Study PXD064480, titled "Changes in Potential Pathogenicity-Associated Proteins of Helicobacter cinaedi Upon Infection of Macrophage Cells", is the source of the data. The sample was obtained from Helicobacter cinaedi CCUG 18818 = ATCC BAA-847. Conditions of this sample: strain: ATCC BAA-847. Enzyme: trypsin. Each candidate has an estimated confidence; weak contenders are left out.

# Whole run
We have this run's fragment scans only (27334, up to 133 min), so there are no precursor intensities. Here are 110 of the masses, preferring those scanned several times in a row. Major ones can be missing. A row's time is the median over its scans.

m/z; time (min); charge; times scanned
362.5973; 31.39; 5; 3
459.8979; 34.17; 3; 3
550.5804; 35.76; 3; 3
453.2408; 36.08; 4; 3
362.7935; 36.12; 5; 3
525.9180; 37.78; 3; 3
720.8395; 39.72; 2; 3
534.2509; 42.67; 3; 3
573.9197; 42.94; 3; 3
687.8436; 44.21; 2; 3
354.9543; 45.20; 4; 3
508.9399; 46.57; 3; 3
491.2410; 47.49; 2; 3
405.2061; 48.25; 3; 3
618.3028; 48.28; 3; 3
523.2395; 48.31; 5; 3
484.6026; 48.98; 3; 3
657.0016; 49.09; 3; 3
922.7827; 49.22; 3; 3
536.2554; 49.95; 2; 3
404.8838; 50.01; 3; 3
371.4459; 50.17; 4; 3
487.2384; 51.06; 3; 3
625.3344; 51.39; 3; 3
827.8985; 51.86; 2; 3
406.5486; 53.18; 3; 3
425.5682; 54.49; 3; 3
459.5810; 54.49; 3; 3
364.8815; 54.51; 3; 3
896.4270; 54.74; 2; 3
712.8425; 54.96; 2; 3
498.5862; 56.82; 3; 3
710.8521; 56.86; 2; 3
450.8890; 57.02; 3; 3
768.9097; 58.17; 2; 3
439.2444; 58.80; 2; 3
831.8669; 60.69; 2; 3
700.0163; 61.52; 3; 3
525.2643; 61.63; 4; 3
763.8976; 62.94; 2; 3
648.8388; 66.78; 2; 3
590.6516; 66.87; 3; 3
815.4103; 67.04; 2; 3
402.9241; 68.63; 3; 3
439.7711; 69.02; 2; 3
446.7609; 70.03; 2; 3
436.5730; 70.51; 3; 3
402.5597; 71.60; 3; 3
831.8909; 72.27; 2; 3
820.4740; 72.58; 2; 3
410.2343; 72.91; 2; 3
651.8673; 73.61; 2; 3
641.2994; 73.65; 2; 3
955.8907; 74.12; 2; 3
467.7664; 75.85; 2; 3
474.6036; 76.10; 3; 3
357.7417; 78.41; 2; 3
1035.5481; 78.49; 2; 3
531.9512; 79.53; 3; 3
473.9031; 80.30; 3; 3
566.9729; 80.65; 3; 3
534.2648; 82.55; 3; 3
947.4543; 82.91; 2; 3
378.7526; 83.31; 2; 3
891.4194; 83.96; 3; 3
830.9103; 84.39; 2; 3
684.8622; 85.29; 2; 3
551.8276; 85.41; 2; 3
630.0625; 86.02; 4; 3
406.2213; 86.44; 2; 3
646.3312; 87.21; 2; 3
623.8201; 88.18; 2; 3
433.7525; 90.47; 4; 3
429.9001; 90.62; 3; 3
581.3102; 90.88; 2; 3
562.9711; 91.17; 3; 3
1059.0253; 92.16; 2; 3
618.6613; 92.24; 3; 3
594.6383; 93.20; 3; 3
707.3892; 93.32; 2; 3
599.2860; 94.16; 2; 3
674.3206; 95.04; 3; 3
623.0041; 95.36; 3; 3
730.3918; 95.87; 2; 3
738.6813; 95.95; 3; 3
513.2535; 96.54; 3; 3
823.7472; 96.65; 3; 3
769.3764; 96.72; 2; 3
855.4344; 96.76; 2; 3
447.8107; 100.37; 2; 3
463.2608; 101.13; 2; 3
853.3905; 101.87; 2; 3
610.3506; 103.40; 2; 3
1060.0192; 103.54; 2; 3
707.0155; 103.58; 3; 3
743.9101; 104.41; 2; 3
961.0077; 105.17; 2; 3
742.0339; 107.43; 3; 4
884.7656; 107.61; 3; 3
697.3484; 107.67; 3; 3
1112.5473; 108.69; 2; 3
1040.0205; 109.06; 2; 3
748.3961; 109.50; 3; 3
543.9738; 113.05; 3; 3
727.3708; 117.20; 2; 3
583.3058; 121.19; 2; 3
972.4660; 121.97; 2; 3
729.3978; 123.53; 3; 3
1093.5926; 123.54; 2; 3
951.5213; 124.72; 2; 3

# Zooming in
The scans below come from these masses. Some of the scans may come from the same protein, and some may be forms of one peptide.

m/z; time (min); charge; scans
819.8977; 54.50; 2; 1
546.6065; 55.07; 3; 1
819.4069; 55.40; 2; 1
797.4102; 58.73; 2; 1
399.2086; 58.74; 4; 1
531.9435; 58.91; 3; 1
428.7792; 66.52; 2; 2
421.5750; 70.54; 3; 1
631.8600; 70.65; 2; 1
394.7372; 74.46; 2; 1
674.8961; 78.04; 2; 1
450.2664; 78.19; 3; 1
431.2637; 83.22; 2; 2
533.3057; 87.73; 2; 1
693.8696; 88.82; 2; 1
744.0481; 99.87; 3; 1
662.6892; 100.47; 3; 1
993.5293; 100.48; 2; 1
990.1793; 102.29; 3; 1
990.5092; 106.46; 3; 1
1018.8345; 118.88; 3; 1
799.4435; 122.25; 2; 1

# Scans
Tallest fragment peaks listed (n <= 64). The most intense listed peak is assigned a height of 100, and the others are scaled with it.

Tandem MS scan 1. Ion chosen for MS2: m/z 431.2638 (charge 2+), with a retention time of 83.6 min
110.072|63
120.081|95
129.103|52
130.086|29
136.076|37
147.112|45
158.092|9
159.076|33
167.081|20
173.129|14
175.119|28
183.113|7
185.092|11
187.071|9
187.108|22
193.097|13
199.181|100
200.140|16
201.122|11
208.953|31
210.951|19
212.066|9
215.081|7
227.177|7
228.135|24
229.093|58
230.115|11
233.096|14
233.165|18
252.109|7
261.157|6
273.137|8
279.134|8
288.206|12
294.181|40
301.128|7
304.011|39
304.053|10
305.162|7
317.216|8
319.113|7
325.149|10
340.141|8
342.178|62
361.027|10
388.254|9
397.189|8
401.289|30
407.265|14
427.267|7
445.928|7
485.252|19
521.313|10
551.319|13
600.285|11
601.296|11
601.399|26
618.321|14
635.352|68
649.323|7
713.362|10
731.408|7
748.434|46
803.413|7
Best hit: LLNNLFK (prob. 0.99)
From: Outer membrane protein (HCBAA847_0116, A0AAI8QF96)
Matched peaks:
* 120.081 = imm(F)
* 129.103 = y1-H2O
* 130.086 = y1-NH3
* 147.112 = y1
* 199.181 = a2
* 227.177 = b2
* 261.157 = y4²⁺
* 294.181 = y2
* 342.178 = internal LNN
* 407.265 = y3
* 521.313 = y4
* 551.319 = b5-NH3
* 618.321 = y5-NH3
* 635.352 = y5
* 731.408 = y6-NH3
* 748.434 = y6

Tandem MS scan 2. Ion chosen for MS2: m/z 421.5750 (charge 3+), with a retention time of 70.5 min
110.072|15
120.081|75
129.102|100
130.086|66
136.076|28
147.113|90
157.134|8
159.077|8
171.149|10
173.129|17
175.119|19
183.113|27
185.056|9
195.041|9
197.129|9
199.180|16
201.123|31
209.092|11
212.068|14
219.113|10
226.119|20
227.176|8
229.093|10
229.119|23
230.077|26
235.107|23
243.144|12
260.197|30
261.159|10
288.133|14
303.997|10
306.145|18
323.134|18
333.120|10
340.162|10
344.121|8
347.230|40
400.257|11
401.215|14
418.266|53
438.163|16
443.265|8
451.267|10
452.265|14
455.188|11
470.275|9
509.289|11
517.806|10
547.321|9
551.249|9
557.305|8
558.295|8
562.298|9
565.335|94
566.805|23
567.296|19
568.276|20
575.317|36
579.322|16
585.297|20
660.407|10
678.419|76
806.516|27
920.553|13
Best hit: LDNNKLFASLK (prob. 0.99)
From: Outer membrane protein (HCBAA847_0116, A0AAI8QF96)
Matched peaks:
* 120.081 = imm(F)
* 129.102 = y1-H2O
* 130.086 = y1-NH3
* 147.113 = y1
* 159.077 = internal AS
* 201.123 = a2
* 219.113 = internal FA
* 229.093 = internal NN
* 229.119 = b2
* 230.077 = internal DN
* 243.144 = internal NK
* 260.197 = y2
* 261.159 = internal LF
* 288.133 = internal FAS-H2O
* 306.145 = internal FAS
* 344.121 = internal DNN
* 347.230 = y3
* 400.257 = y4-H2O
* 418.266 = y4
* 452.265 = y8-NH3²⁺
* 470.275 = internal NNKL
* 509.289 = y9-NH3²⁺
* 517.806 = y9²⁺
* 547.321 = y5-H2O
* 557.305 = a5
* 565.335 = y5
* 566.805 = y10-NH3²⁺
* 568.276 = b5-NH3
* 575.317 = y10²⁺
* 585.297 = b5
* 660.407 = y6-H2O
* 678.419 = y6
* 806.516 = y7
* 920.553 = y8

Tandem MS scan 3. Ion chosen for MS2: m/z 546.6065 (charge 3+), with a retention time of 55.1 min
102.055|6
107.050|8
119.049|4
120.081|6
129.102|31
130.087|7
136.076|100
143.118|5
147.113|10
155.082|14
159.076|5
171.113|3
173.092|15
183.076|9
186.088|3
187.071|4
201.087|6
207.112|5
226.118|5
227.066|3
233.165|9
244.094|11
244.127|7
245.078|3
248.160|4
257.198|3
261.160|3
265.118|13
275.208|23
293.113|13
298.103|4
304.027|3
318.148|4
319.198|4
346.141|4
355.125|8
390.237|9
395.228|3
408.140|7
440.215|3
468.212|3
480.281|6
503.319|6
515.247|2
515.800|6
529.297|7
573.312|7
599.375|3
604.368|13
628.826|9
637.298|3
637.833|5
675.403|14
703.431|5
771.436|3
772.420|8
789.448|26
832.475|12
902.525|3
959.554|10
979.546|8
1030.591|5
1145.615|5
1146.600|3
Best hit: EAYEDAGLNATIDKK (prob. 0.99)
From: Outer membrane protein (HCBAA847_0116, A0AAI8QF96)
Matched peaks:
* 102.055 = a1
* 129.102 = y1-H2O
* 130.087 = y1-NH3
* 136.076 = imm(Y)
* 143.118 = internal GL-CO
* 147.113 = y1
* 159.076 = internal DA-CO
* 171.113 = internal GL
* 173.092 = a2
* 183.076 = b2-H2O
* 186.088 = internal NA
* 187.071 = internal DA
* 201.087 = b2
* 227.066 = internal ED-H2O
* 244.094 = internal DAG
* 244.127 = internal DK
* 245.078 = internal ED
* 257.198 = y2-H2O
* 265.118 = internal YE-CO
* 275.208 = y2
* 293.113 = internal YE
* 346.141 = b3-H2O
* 390.237 = y3
* 395.228 = y7²⁺
* 408.140 = internal YED
* 480.281 = y9²⁺
* 503.319 = y4
* 515.800 = y10²⁺
* 573.312 = y11²⁺
* 604.368 = y5
* 628.826 = y12-H2O²⁺
* 637.833 = y12²⁺
* 675.403 = y6
* 771.436 = y7-H2O
* 772.420 = y7-NH3
* 789.448 = y7
* 902.525 = y8
* 959.554 = y9
* 1030.591 = y10
* 1145.615 = y11

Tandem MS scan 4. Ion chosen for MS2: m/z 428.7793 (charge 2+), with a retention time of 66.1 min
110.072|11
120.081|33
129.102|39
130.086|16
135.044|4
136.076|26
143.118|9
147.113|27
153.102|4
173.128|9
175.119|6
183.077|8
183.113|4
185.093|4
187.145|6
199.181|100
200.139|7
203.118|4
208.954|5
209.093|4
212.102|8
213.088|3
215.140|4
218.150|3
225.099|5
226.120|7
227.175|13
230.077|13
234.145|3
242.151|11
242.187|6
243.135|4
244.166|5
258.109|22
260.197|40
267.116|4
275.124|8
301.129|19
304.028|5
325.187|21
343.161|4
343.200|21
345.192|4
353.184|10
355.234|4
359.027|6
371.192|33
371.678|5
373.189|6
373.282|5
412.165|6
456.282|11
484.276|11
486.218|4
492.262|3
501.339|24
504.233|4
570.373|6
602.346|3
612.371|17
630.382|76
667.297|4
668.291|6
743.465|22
Best hit: LIEAGIIK (prob. 0.90)
From: Crossover junction endodeoxyribonuclease RuvC (ruvC, A0AAI8QIA4)
Matched peaks:
* 129.102 = y1-H2O
* 130.086 = y1-NH3
* 147.113 = y1
* 199.181 = a2
* 215.140 = internal IE-CO
* 227.175 = b2
* 242.151 = internal AGI
* 242.187 = y2-H2O
* 243.135 = internal IE
* 258.109 = internal EAG
* 260.197 = y2
* 355.234 = internal AGII
* 371.192 = internal IEAG
* 373.282 = y3
* 456.282 = a5
* 484.276 = b5
* 501.339 = y5
* 612.371 = y6-H2O
* 630.382 = y6
* 743.465 = y7

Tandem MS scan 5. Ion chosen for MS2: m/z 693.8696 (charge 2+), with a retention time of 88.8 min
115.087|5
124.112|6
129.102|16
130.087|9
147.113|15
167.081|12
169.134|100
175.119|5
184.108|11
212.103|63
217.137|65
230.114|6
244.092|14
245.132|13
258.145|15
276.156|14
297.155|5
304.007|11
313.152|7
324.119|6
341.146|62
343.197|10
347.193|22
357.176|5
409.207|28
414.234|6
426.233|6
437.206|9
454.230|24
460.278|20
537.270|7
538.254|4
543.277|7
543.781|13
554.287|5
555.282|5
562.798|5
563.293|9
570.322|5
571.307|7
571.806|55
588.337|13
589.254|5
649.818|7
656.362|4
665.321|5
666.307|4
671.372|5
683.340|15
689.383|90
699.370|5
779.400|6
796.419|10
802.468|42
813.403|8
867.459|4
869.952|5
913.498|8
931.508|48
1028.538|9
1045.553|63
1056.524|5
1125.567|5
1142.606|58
Best hit: LMPNEITQLAEK (prob. 0.99)
From: Outer membrane protein (HCBAA847_0116, A0AAI8QF96)
Matched peaks:
* 129.102 = y1-H2O
* 130.087 = y1-NH3
* 147.113 = y1
* 184.108 = internal PN-CO
* 212.103 = internal PN
* 217.137 = a2
* 230.114 = internal TQ
* 244.092 = internal NE
* 245.132 = b2
* 258.145 = y2-H2O
* 276.156 = y2
* 341.146 = internal PNE
* 343.197 = internal ITQ
* 347.193 = y3
* 357.176 = internal NEI
* 414.234 = internal TQLA
* 454.230 = internal PNEI
* 460.278 = y4
* 555.282 = internal PNEIT
* 562.798 = y10-H2O²⁺
* 563.293 = y10-NH3²⁺
* 570.322 = y5-H2O
* 571.307 = y5-NH3
* 571.806 = y10²⁺
* 588.337 = y5
* 671.372 = y6-H2O
* 683.340 = internal PNEITQ
* 689.383 = y6
* 802.468 = y7
* 913.498 = y8-H2O
* 931.508 = y8
* 1045.553 = y9
* 1142.606 = y10

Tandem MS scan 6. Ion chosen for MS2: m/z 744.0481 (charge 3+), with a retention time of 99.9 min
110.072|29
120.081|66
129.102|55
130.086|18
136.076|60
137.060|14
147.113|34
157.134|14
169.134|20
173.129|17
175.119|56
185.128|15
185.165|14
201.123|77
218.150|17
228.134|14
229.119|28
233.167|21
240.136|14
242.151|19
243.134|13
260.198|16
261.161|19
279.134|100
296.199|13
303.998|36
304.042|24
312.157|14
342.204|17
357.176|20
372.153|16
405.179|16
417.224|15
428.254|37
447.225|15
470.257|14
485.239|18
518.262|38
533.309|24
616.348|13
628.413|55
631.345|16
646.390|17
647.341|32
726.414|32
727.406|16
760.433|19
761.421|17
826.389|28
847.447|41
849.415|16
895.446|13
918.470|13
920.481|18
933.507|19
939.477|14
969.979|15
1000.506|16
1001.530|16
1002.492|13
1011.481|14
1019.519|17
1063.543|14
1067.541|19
Best hit: LKDTLYADFSTQSLGGSIDAK (prob. 0.90)
From: Outer membrane protein (HCBAA847_0116, A0AAI8QF96)
Matched peaks:
* 120.081 = imm(F)
* 129.102 = y1-H2O
* 130.086 = y1-NH3
* 136.076 = imm(Y)
* 147.113 = y1
* 201.123 = y2-NH3
* 218.150 = y2
* 228.134 = internal LGG
* 428.254 = y4-H2O
* 647.341 = y7
* 760.433 = y8
* 847.447 = y9
* 849.415 = b16²⁺
* 920.481 = b8
* 1067.541 = b9

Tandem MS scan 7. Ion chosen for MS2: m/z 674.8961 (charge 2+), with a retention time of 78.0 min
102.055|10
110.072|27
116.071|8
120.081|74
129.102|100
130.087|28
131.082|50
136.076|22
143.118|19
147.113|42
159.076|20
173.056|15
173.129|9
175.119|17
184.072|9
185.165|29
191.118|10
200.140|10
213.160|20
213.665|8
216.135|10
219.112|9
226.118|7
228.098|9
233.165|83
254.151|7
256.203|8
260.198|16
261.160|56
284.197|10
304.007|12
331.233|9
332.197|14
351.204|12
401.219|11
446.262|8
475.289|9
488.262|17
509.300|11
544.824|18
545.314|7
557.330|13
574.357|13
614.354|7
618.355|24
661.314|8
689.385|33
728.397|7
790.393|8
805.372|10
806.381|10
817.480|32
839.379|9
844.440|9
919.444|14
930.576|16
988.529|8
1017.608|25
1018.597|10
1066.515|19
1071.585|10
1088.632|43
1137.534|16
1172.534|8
Best hit: LFASLKDVNTLK (prob. 0.99)
From: Outer membrane protein (HCBAA847_0116, A0AAI8QF96)
Matched peaks:
* 120.081 = imm(F)
* 129.102 = y1-H2O
* 130.087 = y1-NH3
* 131.082 = internal AS-CO
* 147.113 = y1
* 159.076 = internal AS
* 191.118 = internal FA-CO
* 219.112 = internal FA
* 233.165 = a2
* 260.198 = y2
* 261.160 = b2
* 332.197 = b3
* 401.219 = b4-H2O
* 475.289 = y4
* 509.300 = y9²⁺
* 544.824 = y10²⁺
* 557.330 = y5-NH3
* 574.357 = y5
* 618.355 = y11²⁺
* 689.385 = y6
* 817.480 = y7
* 1071.585 = b10-H2O
* 1088.632 = y10

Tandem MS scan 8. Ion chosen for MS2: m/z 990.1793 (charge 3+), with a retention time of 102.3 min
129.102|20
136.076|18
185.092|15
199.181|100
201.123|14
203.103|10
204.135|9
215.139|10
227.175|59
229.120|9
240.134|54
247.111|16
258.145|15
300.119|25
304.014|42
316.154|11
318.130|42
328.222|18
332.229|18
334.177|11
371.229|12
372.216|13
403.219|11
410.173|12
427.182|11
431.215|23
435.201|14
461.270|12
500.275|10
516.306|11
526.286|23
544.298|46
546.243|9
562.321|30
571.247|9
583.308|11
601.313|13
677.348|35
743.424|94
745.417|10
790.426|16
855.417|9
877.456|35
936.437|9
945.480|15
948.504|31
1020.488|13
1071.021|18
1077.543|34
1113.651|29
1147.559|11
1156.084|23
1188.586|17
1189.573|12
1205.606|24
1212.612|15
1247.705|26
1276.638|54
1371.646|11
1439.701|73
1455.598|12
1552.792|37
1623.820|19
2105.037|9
Best hit: LITTDIGLTSNNTAIYAQEASIDTEKGK isolated at M+1 (prob. 0.99)
From: Outer membrane protein (HCBAA847_0116, A0AAI8QF96)
Matched peaks:
* 129.102 = y1-H2O
* 136.076 = imm(Y)
* 185.092 = internal TT-H2O
* 199.181 = a2
* 201.123 = internal SI
* 203.103 = internal TT
* 204.135 = y2
* 215.139 = internal IT
* 227.175 = b2
* 229.120 = internal DI
* 240.134 = internal EK-H2O
* 258.145 = internal EK
* 300.119 = internal TTD-H2O
* 318.130 = internal TTD
* 328.222 = b3
* 332.229 = y3
* 431.215 = internal ITTD
* 461.270 = y4
* 516.306 = a5
* 526.286 = b5-H2O
* 544.298 = b5
* 562.321 = y5
* 677.348 = y6
* 790.426 = y7
* 877.456 = y8
* 948.504 = y9
* 1020.488 = y19²⁺
* 1071.021 = y20²⁺
* 1077.543 = y10
* 1147.559 = y22-NH3²⁺
* 1156.084 = y22²⁺
* 1188.586 = y11-NH3
* 1205.606 = y11
* 1212.612 = y23²⁺
* 1276.638 = y12
* 1439.701 = y13
* 1552.792 = y14
* 1623.820 = y15

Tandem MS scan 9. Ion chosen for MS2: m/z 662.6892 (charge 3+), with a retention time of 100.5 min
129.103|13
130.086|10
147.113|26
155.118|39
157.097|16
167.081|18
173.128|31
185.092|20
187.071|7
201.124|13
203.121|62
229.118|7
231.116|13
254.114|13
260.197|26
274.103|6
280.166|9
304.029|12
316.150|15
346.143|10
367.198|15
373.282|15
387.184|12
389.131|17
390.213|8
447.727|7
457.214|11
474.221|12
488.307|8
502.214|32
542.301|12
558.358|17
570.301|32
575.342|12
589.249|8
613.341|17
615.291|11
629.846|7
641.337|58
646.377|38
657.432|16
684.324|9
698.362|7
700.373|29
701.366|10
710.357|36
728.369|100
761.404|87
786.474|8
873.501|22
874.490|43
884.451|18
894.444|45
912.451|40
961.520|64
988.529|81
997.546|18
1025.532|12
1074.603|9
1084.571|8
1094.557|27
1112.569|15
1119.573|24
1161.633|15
Best hit: ARDNLASPSLSIDASDLIK (prob. 0.99)
From: Outer membrane protein (HCBAA847_0116, A0AAI8QF96)
Matched peaks:
* 129.103 = y1-H2O
* 130.086 = y1-NH3
* 147.113 = y1
* 157.097 = internal SP-CO
* 167.081 = internal SP-H2O
* 173.128 = internal SL-CO
* 185.092 = internal SP
* 187.071 = internal DA
* 201.124 = internal SL
* 229.118 = internal ID
* 260.197 = y2
* 274.103 = internal DAS
* 316.150 = internal SID
* 373.282 = y3
* 389.131 = internal DASD
* 447.727 = b9-H2O²⁺
* 457.214 = b4
* 488.307 = y4
* 542.301 = a5
* 570.301 = b5
* 575.342 = y5
* 613.341 = a6
* 629.846 = y12²⁺
* 641.337 = b6
* 646.377 = y6
* 700.373 = y14-NH3²⁺
* 710.357 = b7-H2O
* 728.369 = b7
* 761.404 = y7
* 874.490 = y8
* 894.444 = b9-H2O
* 912.451 = b9
* 961.520 = y9
* 997.546 = a10
* 1025.532 = b10
* 1074.603 = y10
* 1084.571 = a11
* 1094.557 = b11-H2O
* 1112.569 = b11
* 1161.633 = y11

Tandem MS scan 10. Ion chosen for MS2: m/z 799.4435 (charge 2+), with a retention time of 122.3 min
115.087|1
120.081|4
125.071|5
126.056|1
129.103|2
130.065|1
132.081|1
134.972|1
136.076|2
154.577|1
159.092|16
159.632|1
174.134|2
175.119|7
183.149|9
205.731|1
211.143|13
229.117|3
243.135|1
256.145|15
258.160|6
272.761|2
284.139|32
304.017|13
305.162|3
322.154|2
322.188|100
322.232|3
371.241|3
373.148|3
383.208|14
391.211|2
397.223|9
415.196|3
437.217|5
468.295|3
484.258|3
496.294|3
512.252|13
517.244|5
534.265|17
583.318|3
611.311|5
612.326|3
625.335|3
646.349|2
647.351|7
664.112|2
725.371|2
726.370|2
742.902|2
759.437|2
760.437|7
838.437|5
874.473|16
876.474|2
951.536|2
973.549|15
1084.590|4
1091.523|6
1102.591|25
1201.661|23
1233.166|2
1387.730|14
Best hit: no reliable match

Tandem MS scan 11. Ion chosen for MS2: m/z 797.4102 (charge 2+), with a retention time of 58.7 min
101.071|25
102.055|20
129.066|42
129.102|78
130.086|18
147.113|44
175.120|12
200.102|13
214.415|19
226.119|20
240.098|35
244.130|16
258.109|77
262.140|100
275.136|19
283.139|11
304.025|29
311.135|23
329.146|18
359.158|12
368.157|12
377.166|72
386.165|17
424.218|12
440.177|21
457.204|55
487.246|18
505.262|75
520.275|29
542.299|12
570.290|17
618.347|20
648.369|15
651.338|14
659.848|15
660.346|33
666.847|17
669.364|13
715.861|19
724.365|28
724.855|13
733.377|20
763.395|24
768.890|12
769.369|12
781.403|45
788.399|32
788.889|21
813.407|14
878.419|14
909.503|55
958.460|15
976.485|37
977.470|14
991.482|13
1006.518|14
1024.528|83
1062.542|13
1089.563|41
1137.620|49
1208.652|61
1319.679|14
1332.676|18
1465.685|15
Best hit: GAEQAIDKYIKDDK (prob. 0.99)
From: Outer membrane protein (HCBAA847_0116, A0AAI8QF96)
Matched peaks:
* 101.071 = a2
* 102.055 = imm(E)
* 129.066 = b2
* 129.102 = y1-H2O
* 130.086 = y1-NH3
* 147.113 = y1
* 200.102 = internal QA
* 240.098 = b3-H2O
* 244.130 = y2-H2O
* 258.109 = b3
* 262.140 = y2
* 311.135 = internal AEQ-H2O
* 329.146 = internal AEQ
* 359.158 = y3-H2O
* 368.157 = b4-H2O
* 377.166 = y3
* 386.165 = b4
* 440.177 = b5-NH3
* 457.204 = b5
* 487.246 = y4-H2O
* 505.262 = y4
* 520.275 = internal IDKY
* 570.290 = b6
* 618.347 = y5
* 659.848 = y11-H2O²⁺
* 660.346 = y11-NH3²⁺
* 666.847 = b12²⁺
* 724.365 = b13²⁺
* 724.855 = y12-NH3²⁺
* 733.377 = y12²⁺
* 763.395 = y6-H2O
* 768.890 = y13²⁺
* 781.403 = y6
* 788.399 = precursor-H2O²⁺
* 788.889 = precursor-NH3²⁺
* 813.407 = b8
* 909.503 = y7
* 958.460 = b9-H2O
* 976.485 = b9
* 1006.518 = y8-H2O
* 1024.528 = y8
* 1089.563 = b10
* 1137.620 = y9
* 1208.652 = y10
* 1319.679 = y11-NH3
* 1332.676 = b12

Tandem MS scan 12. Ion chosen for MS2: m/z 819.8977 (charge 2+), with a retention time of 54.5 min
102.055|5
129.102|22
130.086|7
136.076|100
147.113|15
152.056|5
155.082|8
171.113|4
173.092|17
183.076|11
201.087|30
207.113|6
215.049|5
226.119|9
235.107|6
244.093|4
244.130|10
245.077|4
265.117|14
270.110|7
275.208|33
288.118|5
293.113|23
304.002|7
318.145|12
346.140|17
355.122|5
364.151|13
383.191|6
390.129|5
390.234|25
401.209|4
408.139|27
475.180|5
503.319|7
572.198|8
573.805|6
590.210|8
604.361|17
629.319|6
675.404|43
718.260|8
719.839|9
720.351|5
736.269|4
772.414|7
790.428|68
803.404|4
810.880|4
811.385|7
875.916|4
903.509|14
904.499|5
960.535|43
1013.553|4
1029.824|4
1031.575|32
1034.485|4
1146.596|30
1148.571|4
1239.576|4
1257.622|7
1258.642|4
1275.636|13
Relative to scan 3, the neutral mass is about 0.98 Da heavier. Recurring here: that scan's b2, y1, y2, y3, y4, y5 and y6. Shifted by that mass: scan 3's y7 to 790.428, y8 to 903.509, y9 to 960.535, y10 to 1031.575, y11 to 1146.596.
Best hit: EAYEDAGLN[Deamidated]ATIDKK (prob. 0.99)
From: Outer membrane protein (HCBAA847_0116, A0AAI8QF96)
Matched peaks:
* 102.055 = a1
* 129.102 = y1-H2O
* 130.086 = y1-NH3
* 136.076 = imm(Y)
* 147.113 = y1
* 171.113 = internal GL
* 173.092 = a2
* 183.076 = b2-H2O
* 201.087 = b2
* 207.113 = internal AY-CO
* 235.107 = internal AY
* 244.093 = internal DAG
* 244.130 = internal DK
* 245.077 = internal ED
* 265.117 = internal YE-CO
* 270.110 = internal N[Deamidated]AT-H2O
* 275.208 = y2
* 288.118 = internal N[Deamidated]AT
* 293.113 = internal YE
* 346.140 = b3-H2O
* 364.151 = b3
* 390.129 = internal YED-H2O
* 390.234 = y3
* 408.139 = internal YED
* 475.180 = b4-H2O
* 503.319 = y4
* 573.805 = y11²⁺
* 590.210 = b5-H2O
* 604.361 = y5
* 629.319 = y12-H2O²⁺
* 675.404 = y6
* 718.260 = b7-H2O
* 736.269 = b7
* 772.414 = y7-H2O
* 790.428 = y7
* 810.880 = precursor-H2O²⁺
* 811.385 = precursor-NH3²⁺
* 903.509 = y8
* 960.535 = y9
* 1013.553 = y10-H2O
* 1031.575 = y10
* 1146.596 = y11
* 1257.622 = y12-H2O
* 1275.636 = y12

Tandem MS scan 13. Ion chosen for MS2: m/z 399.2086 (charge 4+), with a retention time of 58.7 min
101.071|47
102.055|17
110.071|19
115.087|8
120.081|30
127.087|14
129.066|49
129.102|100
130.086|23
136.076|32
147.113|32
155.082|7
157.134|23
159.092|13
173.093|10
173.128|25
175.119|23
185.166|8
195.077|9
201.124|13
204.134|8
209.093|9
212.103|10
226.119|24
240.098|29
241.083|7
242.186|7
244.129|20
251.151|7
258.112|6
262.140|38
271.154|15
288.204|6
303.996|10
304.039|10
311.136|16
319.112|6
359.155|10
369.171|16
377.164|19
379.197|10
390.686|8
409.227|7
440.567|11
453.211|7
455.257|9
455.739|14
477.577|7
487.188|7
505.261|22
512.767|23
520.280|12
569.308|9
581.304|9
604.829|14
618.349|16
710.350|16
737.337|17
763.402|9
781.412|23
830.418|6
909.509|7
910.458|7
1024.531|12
Same neutral mass as scan 11, at another charge and at about the same time. Shared peaks include that scan's y1, y2, y3, y4, y5, y6, y7 and y8.
Best hit: GAEQAIDKYIKDDK (prob. 0.99)
From: Outer membrane protein (HCBAA847_0116, A0AAI8QF96)
Matched peaks:
* 101.071 = a2
* 102.055 = imm(E)
* 129.066 = b2
* 129.102 = y1-H2O
* 130.086 = y1-NH3
* 136.076 = imm(Y)
* 147.113 = y1
* 240.098 = b3-H2O
* 242.186 = internal IK
* 244.129 = y2-H2O
* 258.112 = b3
* 262.140 = y2
* 359.155 = y3-H2O
* 377.164 = y3
* 455.257 = y7²⁺
* 505.261 = y4
* 512.767 = y8²⁺
* 520.280 = internal IDKY
* 569.308 = y9²⁺
* 604.829 = y10²⁺
* 618.349 = y5
* 763.402 = y6-H2O
* 781.412 = y6
* 909.509 = y7
* 1024.531 = y8

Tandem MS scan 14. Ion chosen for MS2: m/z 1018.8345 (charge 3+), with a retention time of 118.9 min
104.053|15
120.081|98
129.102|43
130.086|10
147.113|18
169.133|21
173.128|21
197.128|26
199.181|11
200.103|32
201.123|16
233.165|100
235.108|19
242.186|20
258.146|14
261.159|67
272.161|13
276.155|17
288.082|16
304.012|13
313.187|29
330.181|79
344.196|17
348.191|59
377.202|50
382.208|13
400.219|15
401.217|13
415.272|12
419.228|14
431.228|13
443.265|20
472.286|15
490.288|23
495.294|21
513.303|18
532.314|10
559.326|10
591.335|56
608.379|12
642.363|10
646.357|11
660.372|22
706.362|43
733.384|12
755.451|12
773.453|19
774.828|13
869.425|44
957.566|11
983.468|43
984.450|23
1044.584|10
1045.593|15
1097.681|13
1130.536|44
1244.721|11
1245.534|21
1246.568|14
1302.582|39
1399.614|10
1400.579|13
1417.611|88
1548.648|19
Best hit: LFSIAQLKPVFSSSMN[Deamidated]GDFNYDTLTEK isolated at M+1 (prob. 0.90)
From: Outer membrane protein (HCBAA847_0116, A0AAI8QF96)
Matched peaks:
* 104.053 = imm(M)
* 120.081 = imm(F)
* 129.102 = y1-H2O
* 130.086 = y1-NH3
* 147.113 = y1
* 169.133 = internal PV-CO
* 173.128 = internal SI-CO
* 197.128 = internal PV
* 200.103 = internal AQ
* 201.123 = internal SI
* 233.165 = a2
* 235.108 = internal FS
* 242.186 = internal LK
* 258.146 = y2-H2O
* 261.159 = b2
* 272.161 = internal SIA
* 276.155 = y2
* 288.082 = internal N[Deamidated]GD
* 313.187 = internal IAQ
* 330.181 = b3-H2O
* 344.196 = internal PVF
* 348.191 = b3
* 377.202 = y3
* 400.219 = internal SIAQ
* 419.228 = internal FSIA
* 431.228 = internal PVFS
* 443.265 = b4-H2O
* 490.288 = y4
* 532.314 = b5
* 591.335 = y5
* 642.363 = b6-H2O
* 660.372 = b6
* 706.362 = y6
* 755.451 = b7-H2O
* 773.453 = b7
* 774.828 = y13²⁺
* 869.425 = y7
* 983.468 = y8
* 1097.681 = b10
* 1130.536 = y9
* 1302.582 = y11
* 1400.579 = y12-NH3
* 1417.611 = y12
* 1548.648 = y13

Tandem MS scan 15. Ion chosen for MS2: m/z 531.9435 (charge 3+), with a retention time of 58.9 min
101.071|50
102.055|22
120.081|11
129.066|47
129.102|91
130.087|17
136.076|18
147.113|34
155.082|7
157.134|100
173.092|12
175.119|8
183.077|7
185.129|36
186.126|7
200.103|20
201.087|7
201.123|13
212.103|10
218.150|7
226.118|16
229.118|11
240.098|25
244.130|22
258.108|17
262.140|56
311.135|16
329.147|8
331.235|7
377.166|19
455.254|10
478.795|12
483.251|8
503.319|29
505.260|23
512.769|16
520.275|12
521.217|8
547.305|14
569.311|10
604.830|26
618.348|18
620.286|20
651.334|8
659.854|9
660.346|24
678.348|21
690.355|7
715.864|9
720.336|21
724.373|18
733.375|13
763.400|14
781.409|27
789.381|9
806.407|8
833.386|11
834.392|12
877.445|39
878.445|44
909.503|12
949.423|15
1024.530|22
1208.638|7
The same neutral mass as scan 11, at another charge and at about the same time. The peaks in common include scan 11's y2, y3, y4, y5, y6, y7, y8 and y12²⁺.
Best hit: GAEQAIDKYIKDDK (prob. 0.99)
From: Outer membrane protein (HCBAA847_0116, A0AAI8QF96)
Matched peaks:
* 101.071 = a2
* 102.055 = imm(E)
* 129.066 = b2
* 129.102 = y1-H2O
* 130.087 = y1-NH3
* 136.076 = imm(Y)
* 147.113 = y1
* 157.134 = internal AI-CO
* 173.092 = internal AE-CO
* 183.077 = internal AE-H2O
* 185.129 = internal AI
* 200.103 = internal QA
* 201.087 = internal AE
* 201.123 = internal ID-CO
* 229.118 = internal ID
* 240.098 = b3-H2O
* 244.130 = y2-H2O
* 258.108 = b3
* 262.140 = y2
* 311.135 = internal AEQ-H2O
* 329.147 = internal AEQ
* 377.166 = y3
* 455.254 = y7²⁺
* 505.260 = y4
* 512.769 = y8²⁺
* 520.275 = internal IDKY
* 569.311 = y9²⁺
* 604.830 = y10²⁺
* 618.348 = y5
* 659.854 = y11-H2O²⁺
* 660.346 = y11-NH3²⁺
* 724.373 = y12-H2O²⁺
* 733.375 = y12²⁺
* 763.400 = y6-H2O
* 781.409 = y6
* 909.503 = y7
* 1024.530 = y8

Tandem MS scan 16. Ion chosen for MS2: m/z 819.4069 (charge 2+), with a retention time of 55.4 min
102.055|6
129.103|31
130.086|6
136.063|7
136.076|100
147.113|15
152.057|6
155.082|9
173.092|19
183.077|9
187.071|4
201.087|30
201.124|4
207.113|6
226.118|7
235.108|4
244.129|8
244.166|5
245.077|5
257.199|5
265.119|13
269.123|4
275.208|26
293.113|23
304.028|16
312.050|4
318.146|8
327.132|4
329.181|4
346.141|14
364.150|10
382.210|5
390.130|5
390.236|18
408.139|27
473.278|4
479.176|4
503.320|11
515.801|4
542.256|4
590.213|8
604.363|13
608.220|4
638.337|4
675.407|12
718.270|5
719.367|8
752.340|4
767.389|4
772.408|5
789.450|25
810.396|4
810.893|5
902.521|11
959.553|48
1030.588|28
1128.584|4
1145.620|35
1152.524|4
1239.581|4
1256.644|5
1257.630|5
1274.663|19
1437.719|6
The same neutral mass as scan 3, in a different charge state and at about the same time. Shared peaks include scan 3's y5, y6, y7, y8, y9, y10, y10²⁺ and y11.
Best hit: EAYEDAGLNATIDKK (prob. 0.99)
From: Outer membrane protein (HCBAA847_0116, A0AAI8QF96)
Matched peaks:
* 102.055 = a1
* 129.103 = y1-H2O
* 130.086 = y1-NH3
* 136.076 = imm(Y)
* 147.113 = y1
* 173.092 = a2
* 183.077 = b2-H2O
* 187.071 = internal DA
* 201.087 = b2
* 207.113 = internal AY-CO
* 235.108 = internal AY
* 244.129 = internal DK
* 245.077 = internal ED
* 257.199 = y2-H2O
* 265.119 = internal YE-CO
* 275.208 = y2
* 293.113 = internal YE
* 346.141 = b3-H2O
* 364.150 = b3
* 390.130 = internal YED-H2O
* 390.236 = y3
* 408.139 = internal YED
* 479.176 = internal AYED
* 503.320 = y4
* 515.801 = y10²⁺
* 590.213 = b5-H2O
* 604.363 = y5
* 608.220 = b5
* 675.407 = y6
* 718.270 = b7-H2O
* 719.367 = y13²⁺
* 789.450 = y7
* 810.396 = precursor-H2O²⁺
* 810.893 = precursor-NH3²⁺
* 902.521 = y8
* 959.553 = y9
* 1030.588 = y10
* 1128.584 = y11-NH3
* 1145.620 = y11
* 1256.644 = y12-H2O
* 1257.630 = y12-NH3
* 1274.663 = y12
* 1437.719 = y13

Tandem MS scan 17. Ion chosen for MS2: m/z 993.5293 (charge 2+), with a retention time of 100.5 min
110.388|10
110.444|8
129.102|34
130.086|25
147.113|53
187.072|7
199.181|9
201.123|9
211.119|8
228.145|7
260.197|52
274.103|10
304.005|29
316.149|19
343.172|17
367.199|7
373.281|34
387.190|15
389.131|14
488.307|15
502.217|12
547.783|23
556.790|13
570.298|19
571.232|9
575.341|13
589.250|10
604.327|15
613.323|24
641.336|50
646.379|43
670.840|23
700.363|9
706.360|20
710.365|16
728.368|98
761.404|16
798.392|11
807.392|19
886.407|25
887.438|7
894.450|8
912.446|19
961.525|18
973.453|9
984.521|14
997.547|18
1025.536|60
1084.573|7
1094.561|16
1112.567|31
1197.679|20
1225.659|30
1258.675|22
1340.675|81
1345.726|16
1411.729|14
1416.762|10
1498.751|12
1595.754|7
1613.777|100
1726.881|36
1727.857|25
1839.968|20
Same neutral mass as scan 9, at another charge and at about the same time. Recurring here: scan 9's y1, y2, y3, y4, y5, y6, y7 and y9.
Best hit: ARDNLASPSLSIDASDLIK (prob. 0.99)
From: Outer membrane protein (HCBAA847_0116, A0AAI8QF96)
Matched peaks:
* 129.102 = y1-H2O
* 130.086 = y1-NH3
* 147.113 = y1
* 187.072 = internal DA
* 201.123 = internal SL
* 211.119 = b2-NH3
* 228.145 = b2
* 260.197 = y2
* 274.103 = internal DAS
* 316.149 = internal SID
* 343.172 = b3
* 373.281 = y3
* 387.190 = internal SIDA
* 389.131 = internal DASD
* 488.307 = y4
* 547.783 = b11-H2O²⁺
* 556.790 = b11²⁺
* 570.298 = b5
* 575.341 = y5
* 604.327 = b12-H2O²⁺
* 613.323 = b12²⁺
* 641.336 = b6
* 646.379 = y6
* 670.840 = b13²⁺
* 700.363 = y14-NH3²⁺
* 706.360 = b14²⁺
* 710.365 = b7-H2O
* 728.368 = b7
* 761.404 = y7
* 798.392 = b16-H2O²⁺
* 807.392 = b16²⁺
* 894.450 = b9-H2O
* 912.446 = b9
* 961.525 = y9
* 984.521 = precursor-H2O²⁺
* 997.547 = a10
* 1025.536 = b10
* 1084.573 = a11
* 1094.561 = b11-H2O
* 1112.567 = b11
* 1225.659 = b12
* 1258.675 = y12
* 1340.675 = b13
* 1345.726 = y13
* 1411.729 = b14
* 1416.762 = y14
* 1498.751 = b15
* 1595.754 = b16-H2O
* 1613.777 = b16
* 1726.881 = b17
* 1839.968 = b18

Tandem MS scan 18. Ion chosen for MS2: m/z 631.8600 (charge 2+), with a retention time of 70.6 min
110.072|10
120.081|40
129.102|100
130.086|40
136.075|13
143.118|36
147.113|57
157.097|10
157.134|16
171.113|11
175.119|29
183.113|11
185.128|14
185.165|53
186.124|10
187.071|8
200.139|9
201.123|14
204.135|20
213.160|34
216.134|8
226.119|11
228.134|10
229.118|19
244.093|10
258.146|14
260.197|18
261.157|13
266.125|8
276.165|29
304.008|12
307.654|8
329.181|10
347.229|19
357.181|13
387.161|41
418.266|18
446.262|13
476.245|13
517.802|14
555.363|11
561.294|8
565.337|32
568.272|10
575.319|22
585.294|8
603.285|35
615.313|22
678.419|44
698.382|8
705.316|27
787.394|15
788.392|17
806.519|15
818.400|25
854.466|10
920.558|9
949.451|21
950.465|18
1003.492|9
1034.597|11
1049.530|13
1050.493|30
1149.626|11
The same neutral mass as scan 2, at another charge and at about the same time. Recurring here: scan 2's y3, y4, y5, y6, y7, y8, y9²⁺ and y10²⁺.
Best hit: LDNNKLFASLK (prob. 0.99)
From: Outer membrane protein (HCBAA847_0116, A0AAI8QF96)
Matched peaks:
* 120.081 = imm(F)
* 129.102 = y1-H2O
* 130.086 = y1-NH3
* 147.113 = y1
* 201.123 = a2
* 229.118 = b2
* 260.197 = y2
* 347.229 = y3
* 418.266 = y4
* 517.802 = y9²⁺
* 565.337 = y5
* 568.272 = b5-NH3
* 575.319 = y10²⁺
* 585.294 = b5
* 678.419 = y6
* 698.382 = b6
* 806.519 = y7
* 920.558 = y8
* 1034.597 = y9
* 1149.626 = y10

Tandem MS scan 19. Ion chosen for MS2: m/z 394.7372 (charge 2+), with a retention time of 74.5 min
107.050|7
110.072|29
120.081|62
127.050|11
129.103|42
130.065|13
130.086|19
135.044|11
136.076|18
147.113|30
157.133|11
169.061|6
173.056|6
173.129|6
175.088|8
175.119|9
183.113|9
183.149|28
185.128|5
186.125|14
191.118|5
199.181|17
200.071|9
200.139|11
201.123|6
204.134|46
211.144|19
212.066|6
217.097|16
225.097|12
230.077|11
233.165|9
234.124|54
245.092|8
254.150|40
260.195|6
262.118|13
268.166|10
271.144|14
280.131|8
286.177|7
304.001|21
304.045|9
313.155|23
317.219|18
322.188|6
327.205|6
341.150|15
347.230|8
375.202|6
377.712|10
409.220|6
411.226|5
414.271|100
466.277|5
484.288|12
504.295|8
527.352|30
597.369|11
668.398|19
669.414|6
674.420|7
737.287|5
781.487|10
Best hit: KAITGNGK (prob. 0.30); alternatively something else (prob. 0.70)
From: Crossover junction endodeoxyribonuclease RuvC (ruvC, A0AAI8QIA4), if the peptide is right
Matched peaks:
* 129.103 = y1-H2O
* 130.086 = y1-NH3
* 147.113 = y1
* 183.113 = b2-NH3
* 186.125 = y2-H2O
* 200.139 = b2
* 204.134 = y2
* 268.166 = internal AIT-H2O
* 286.177 = internal AIT
* 375.202 = y4
* 414.271 = b4

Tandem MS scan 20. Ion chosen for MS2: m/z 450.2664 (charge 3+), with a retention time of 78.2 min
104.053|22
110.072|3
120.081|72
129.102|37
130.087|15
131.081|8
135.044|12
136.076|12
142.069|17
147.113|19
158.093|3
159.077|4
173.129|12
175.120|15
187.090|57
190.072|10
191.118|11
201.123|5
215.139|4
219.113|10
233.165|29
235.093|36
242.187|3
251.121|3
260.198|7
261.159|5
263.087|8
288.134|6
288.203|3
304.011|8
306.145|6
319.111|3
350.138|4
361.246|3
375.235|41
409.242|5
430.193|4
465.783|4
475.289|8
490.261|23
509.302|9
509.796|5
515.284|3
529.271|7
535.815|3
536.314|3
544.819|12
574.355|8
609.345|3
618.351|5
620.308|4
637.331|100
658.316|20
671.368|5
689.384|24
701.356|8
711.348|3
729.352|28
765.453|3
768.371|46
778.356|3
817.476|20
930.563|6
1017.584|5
Same neutral mass as scan 7, at another charge and at about the same time. Recurring here: scan 7's y2, y4, y5, y6, y7, y9²⁺, y10²⁺ and y11²⁺.
Best hit: LFASLKDVNTLK (prob. 0.99)
From: Outer membrane protein (HCBAA847_0116, A0AAI8QF96)
Matched peaks:
* 120.081 = imm(F)
* 129.102 = y1-H2O
* 130.087 = y1-NH3
* 147.113 = y1
* 233.165 = a2
* 242.187 = y2-H2O
* 260.198 = y2
* 261.159 = b2
* 288.134 = internal FAS-H2O
* 306.145 = internal FAS
* 361.246 = y3
* 409.242 = y7²⁺
* 430.193 = internal DVNT
* 465.783 = y8²⁺
* 475.289 = y4
* 509.302 = y9²⁺
* 535.815 = y10-H2O²⁺
* 536.314 = y10-H2O²⁺+i
* 544.819 = y10²⁺
* 574.355 = y5
* 609.345 = y11-H2O²⁺
* 618.351 = y11²⁺
* 671.368 = y6-H2O
* 689.384 = y6
* 817.476 = y7
* 930.563 = y8
* 1017.584 = y9
Likely interfering peptide: MMFDSLR, charge 2, m/z 450.21; its peaks: y1 175.120, b2 263.087, y2 288.203, y3 375.235, y4 490.261, y5 637.331, y6 768.371

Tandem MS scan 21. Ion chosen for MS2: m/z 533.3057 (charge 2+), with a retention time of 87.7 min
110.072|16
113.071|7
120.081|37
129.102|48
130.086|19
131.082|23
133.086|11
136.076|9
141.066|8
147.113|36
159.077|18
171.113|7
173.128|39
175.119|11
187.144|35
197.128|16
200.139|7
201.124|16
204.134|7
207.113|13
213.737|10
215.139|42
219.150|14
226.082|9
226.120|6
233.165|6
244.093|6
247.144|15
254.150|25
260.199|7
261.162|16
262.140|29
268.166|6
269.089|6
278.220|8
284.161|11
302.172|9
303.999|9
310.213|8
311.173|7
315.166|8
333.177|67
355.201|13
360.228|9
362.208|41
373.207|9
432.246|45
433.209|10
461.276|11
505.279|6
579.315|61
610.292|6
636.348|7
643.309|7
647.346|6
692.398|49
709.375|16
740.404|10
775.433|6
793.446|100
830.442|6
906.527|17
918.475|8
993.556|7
Best hit: no confident match

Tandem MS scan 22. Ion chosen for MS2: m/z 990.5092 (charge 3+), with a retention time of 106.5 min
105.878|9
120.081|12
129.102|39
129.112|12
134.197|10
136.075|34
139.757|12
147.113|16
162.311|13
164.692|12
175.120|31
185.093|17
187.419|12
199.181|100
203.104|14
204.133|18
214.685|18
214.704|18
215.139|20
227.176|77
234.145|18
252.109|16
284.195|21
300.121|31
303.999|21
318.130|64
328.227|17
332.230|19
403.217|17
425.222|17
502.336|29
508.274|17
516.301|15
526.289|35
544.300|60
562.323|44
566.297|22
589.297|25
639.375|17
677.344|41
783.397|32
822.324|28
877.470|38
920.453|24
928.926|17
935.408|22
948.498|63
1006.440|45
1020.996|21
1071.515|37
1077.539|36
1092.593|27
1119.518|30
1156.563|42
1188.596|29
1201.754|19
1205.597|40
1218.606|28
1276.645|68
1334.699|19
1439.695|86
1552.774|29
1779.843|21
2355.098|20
Best hit: LITTDIGLTSNN[Deamidated]TAIYAQEASIDTEKGK isolated at M+1 (prob. 0.80); alternatively LITTDIGLTSN[Deamidated]NTAIYAQEASIDTEKGK isolated at M+1 (prob. 0.10)
From: Outer membrane protein (HCBAA847_0116, A0AAI8QF96)
Matched peaks under the best match:
* 129.102 = y1-H2O
* 136.075 = imm(Y)
* 147.113 = y1
* 185.093 = internal TT-H2O
* 199.181 = a2
* 203.104 = internal TT
* 204.133 = y2
* 215.139 = internal IT
* 227.176 = b2
* 284.195 = internal IGL
* 300.121 = internal TTD-H2O
* 318.130 = internal TTD
* 328.227 = b3
* 332.230 = y3
* 516.301 = a5
* 526.289 = b5-H2O
* 544.300 = b5
* 562.323 = y5
* 639.375 = b6-H2O
* 677.344 = y6
* 877.470 = y8
* 920.453 = y17²⁺
* 948.498 = y9
* 1020.996 = y19²⁺
* 1071.515 = y20²⁺
* 1077.539 = y10
* 1156.563 = y22²⁺
* 1188.596 = y11-NH3
* 1205.597 = y11
* 1276.645 = y12
* 1439.695 = y13
* 1552.774 = y14

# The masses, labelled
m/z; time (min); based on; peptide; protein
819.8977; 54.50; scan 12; EAYEDAGLN[Deamidated]ATIDKK; Outer membrane protein (A0AAI8QF96)
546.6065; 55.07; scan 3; EAYEDAGLNATIDKK; Outer membrane protein (A0AAI8QF96)
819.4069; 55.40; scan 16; EAYEDAGLNATIDKK; Outer membrane protein (A0AAI8QF96)
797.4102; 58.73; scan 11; GAEQAIDKYIKDDK; Outer membrane protein (A0AAI8QF96)
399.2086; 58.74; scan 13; GAEQAIDKYIKDDK; Outer membrane protein (A0AAI8QF96)
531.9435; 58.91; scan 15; GAEQAIDKYIKDDK; Outer membrane protein (A0AAI8QF96)
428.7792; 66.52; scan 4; LIEAGIIK; ruvC
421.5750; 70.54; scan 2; LDNNKLFASLK; Outer membrane protein (A0AAI8QF96)
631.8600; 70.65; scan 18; LDNNKLFASLK; Outer membrane protein (A0AAI8QF96)
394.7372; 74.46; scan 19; KAITGNGK (only a guess); ruvC, if the peptide is right
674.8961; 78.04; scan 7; LFASLKDVNTLK; Outer membrane protein (A0AAI8QF96)
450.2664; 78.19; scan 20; LFASLKDVNTLK; Outer membrane protein (A0AAI8QF96)
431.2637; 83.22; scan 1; LLNNLFK; Outer membrane protein (A0AAI8QF96)
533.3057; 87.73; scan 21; unknown; -
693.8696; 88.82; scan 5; LMPNEITQLAEK; Outer membrane protein (A0AAI8QF96)
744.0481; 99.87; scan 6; LKDTLYADFSTQSLGGSIDAK; Outer membrane protein (A0AAI8QF96)
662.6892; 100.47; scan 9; ARDNLASPSLSIDASDLIK; Outer membrane protein (A0AAI8QF96)
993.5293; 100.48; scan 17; ARDNLASPSLSIDASDLIK; Outer membrane protein (A0AAI8QF96)
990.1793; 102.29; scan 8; LITTDIGLTSNNTAIYAQEASIDTEKGK isolated at M+1; Outer membrane protein (A0AAI8QF96)
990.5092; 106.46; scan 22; LITTDIGLTSNN[Deamidated]TAIYAQEASIDTEKGK isolated at M+1 (uncertain); Outer membrane protein (A0AAI8QF96)
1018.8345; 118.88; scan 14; LFSIAQLKPVFSSSMN[Deamidated]GDFNYDTLTEK isolated at M+1; Outer membrane protein (A0AAI8QF96)
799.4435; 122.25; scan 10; unknown; -

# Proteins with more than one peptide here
- Scans 1, 2, 3, 5, 6, 7, 8, 9, 11, 12, 13, 14, 15, 16, 17, 18, 20 and 22: 10 peptides of Outer membrane protein (HCBAA847_0116, A0AAI8QF96). These scans cover residues 470-534, 546-557, 566-608, 626-644, 654-667 and 675-681 of its 681 residues.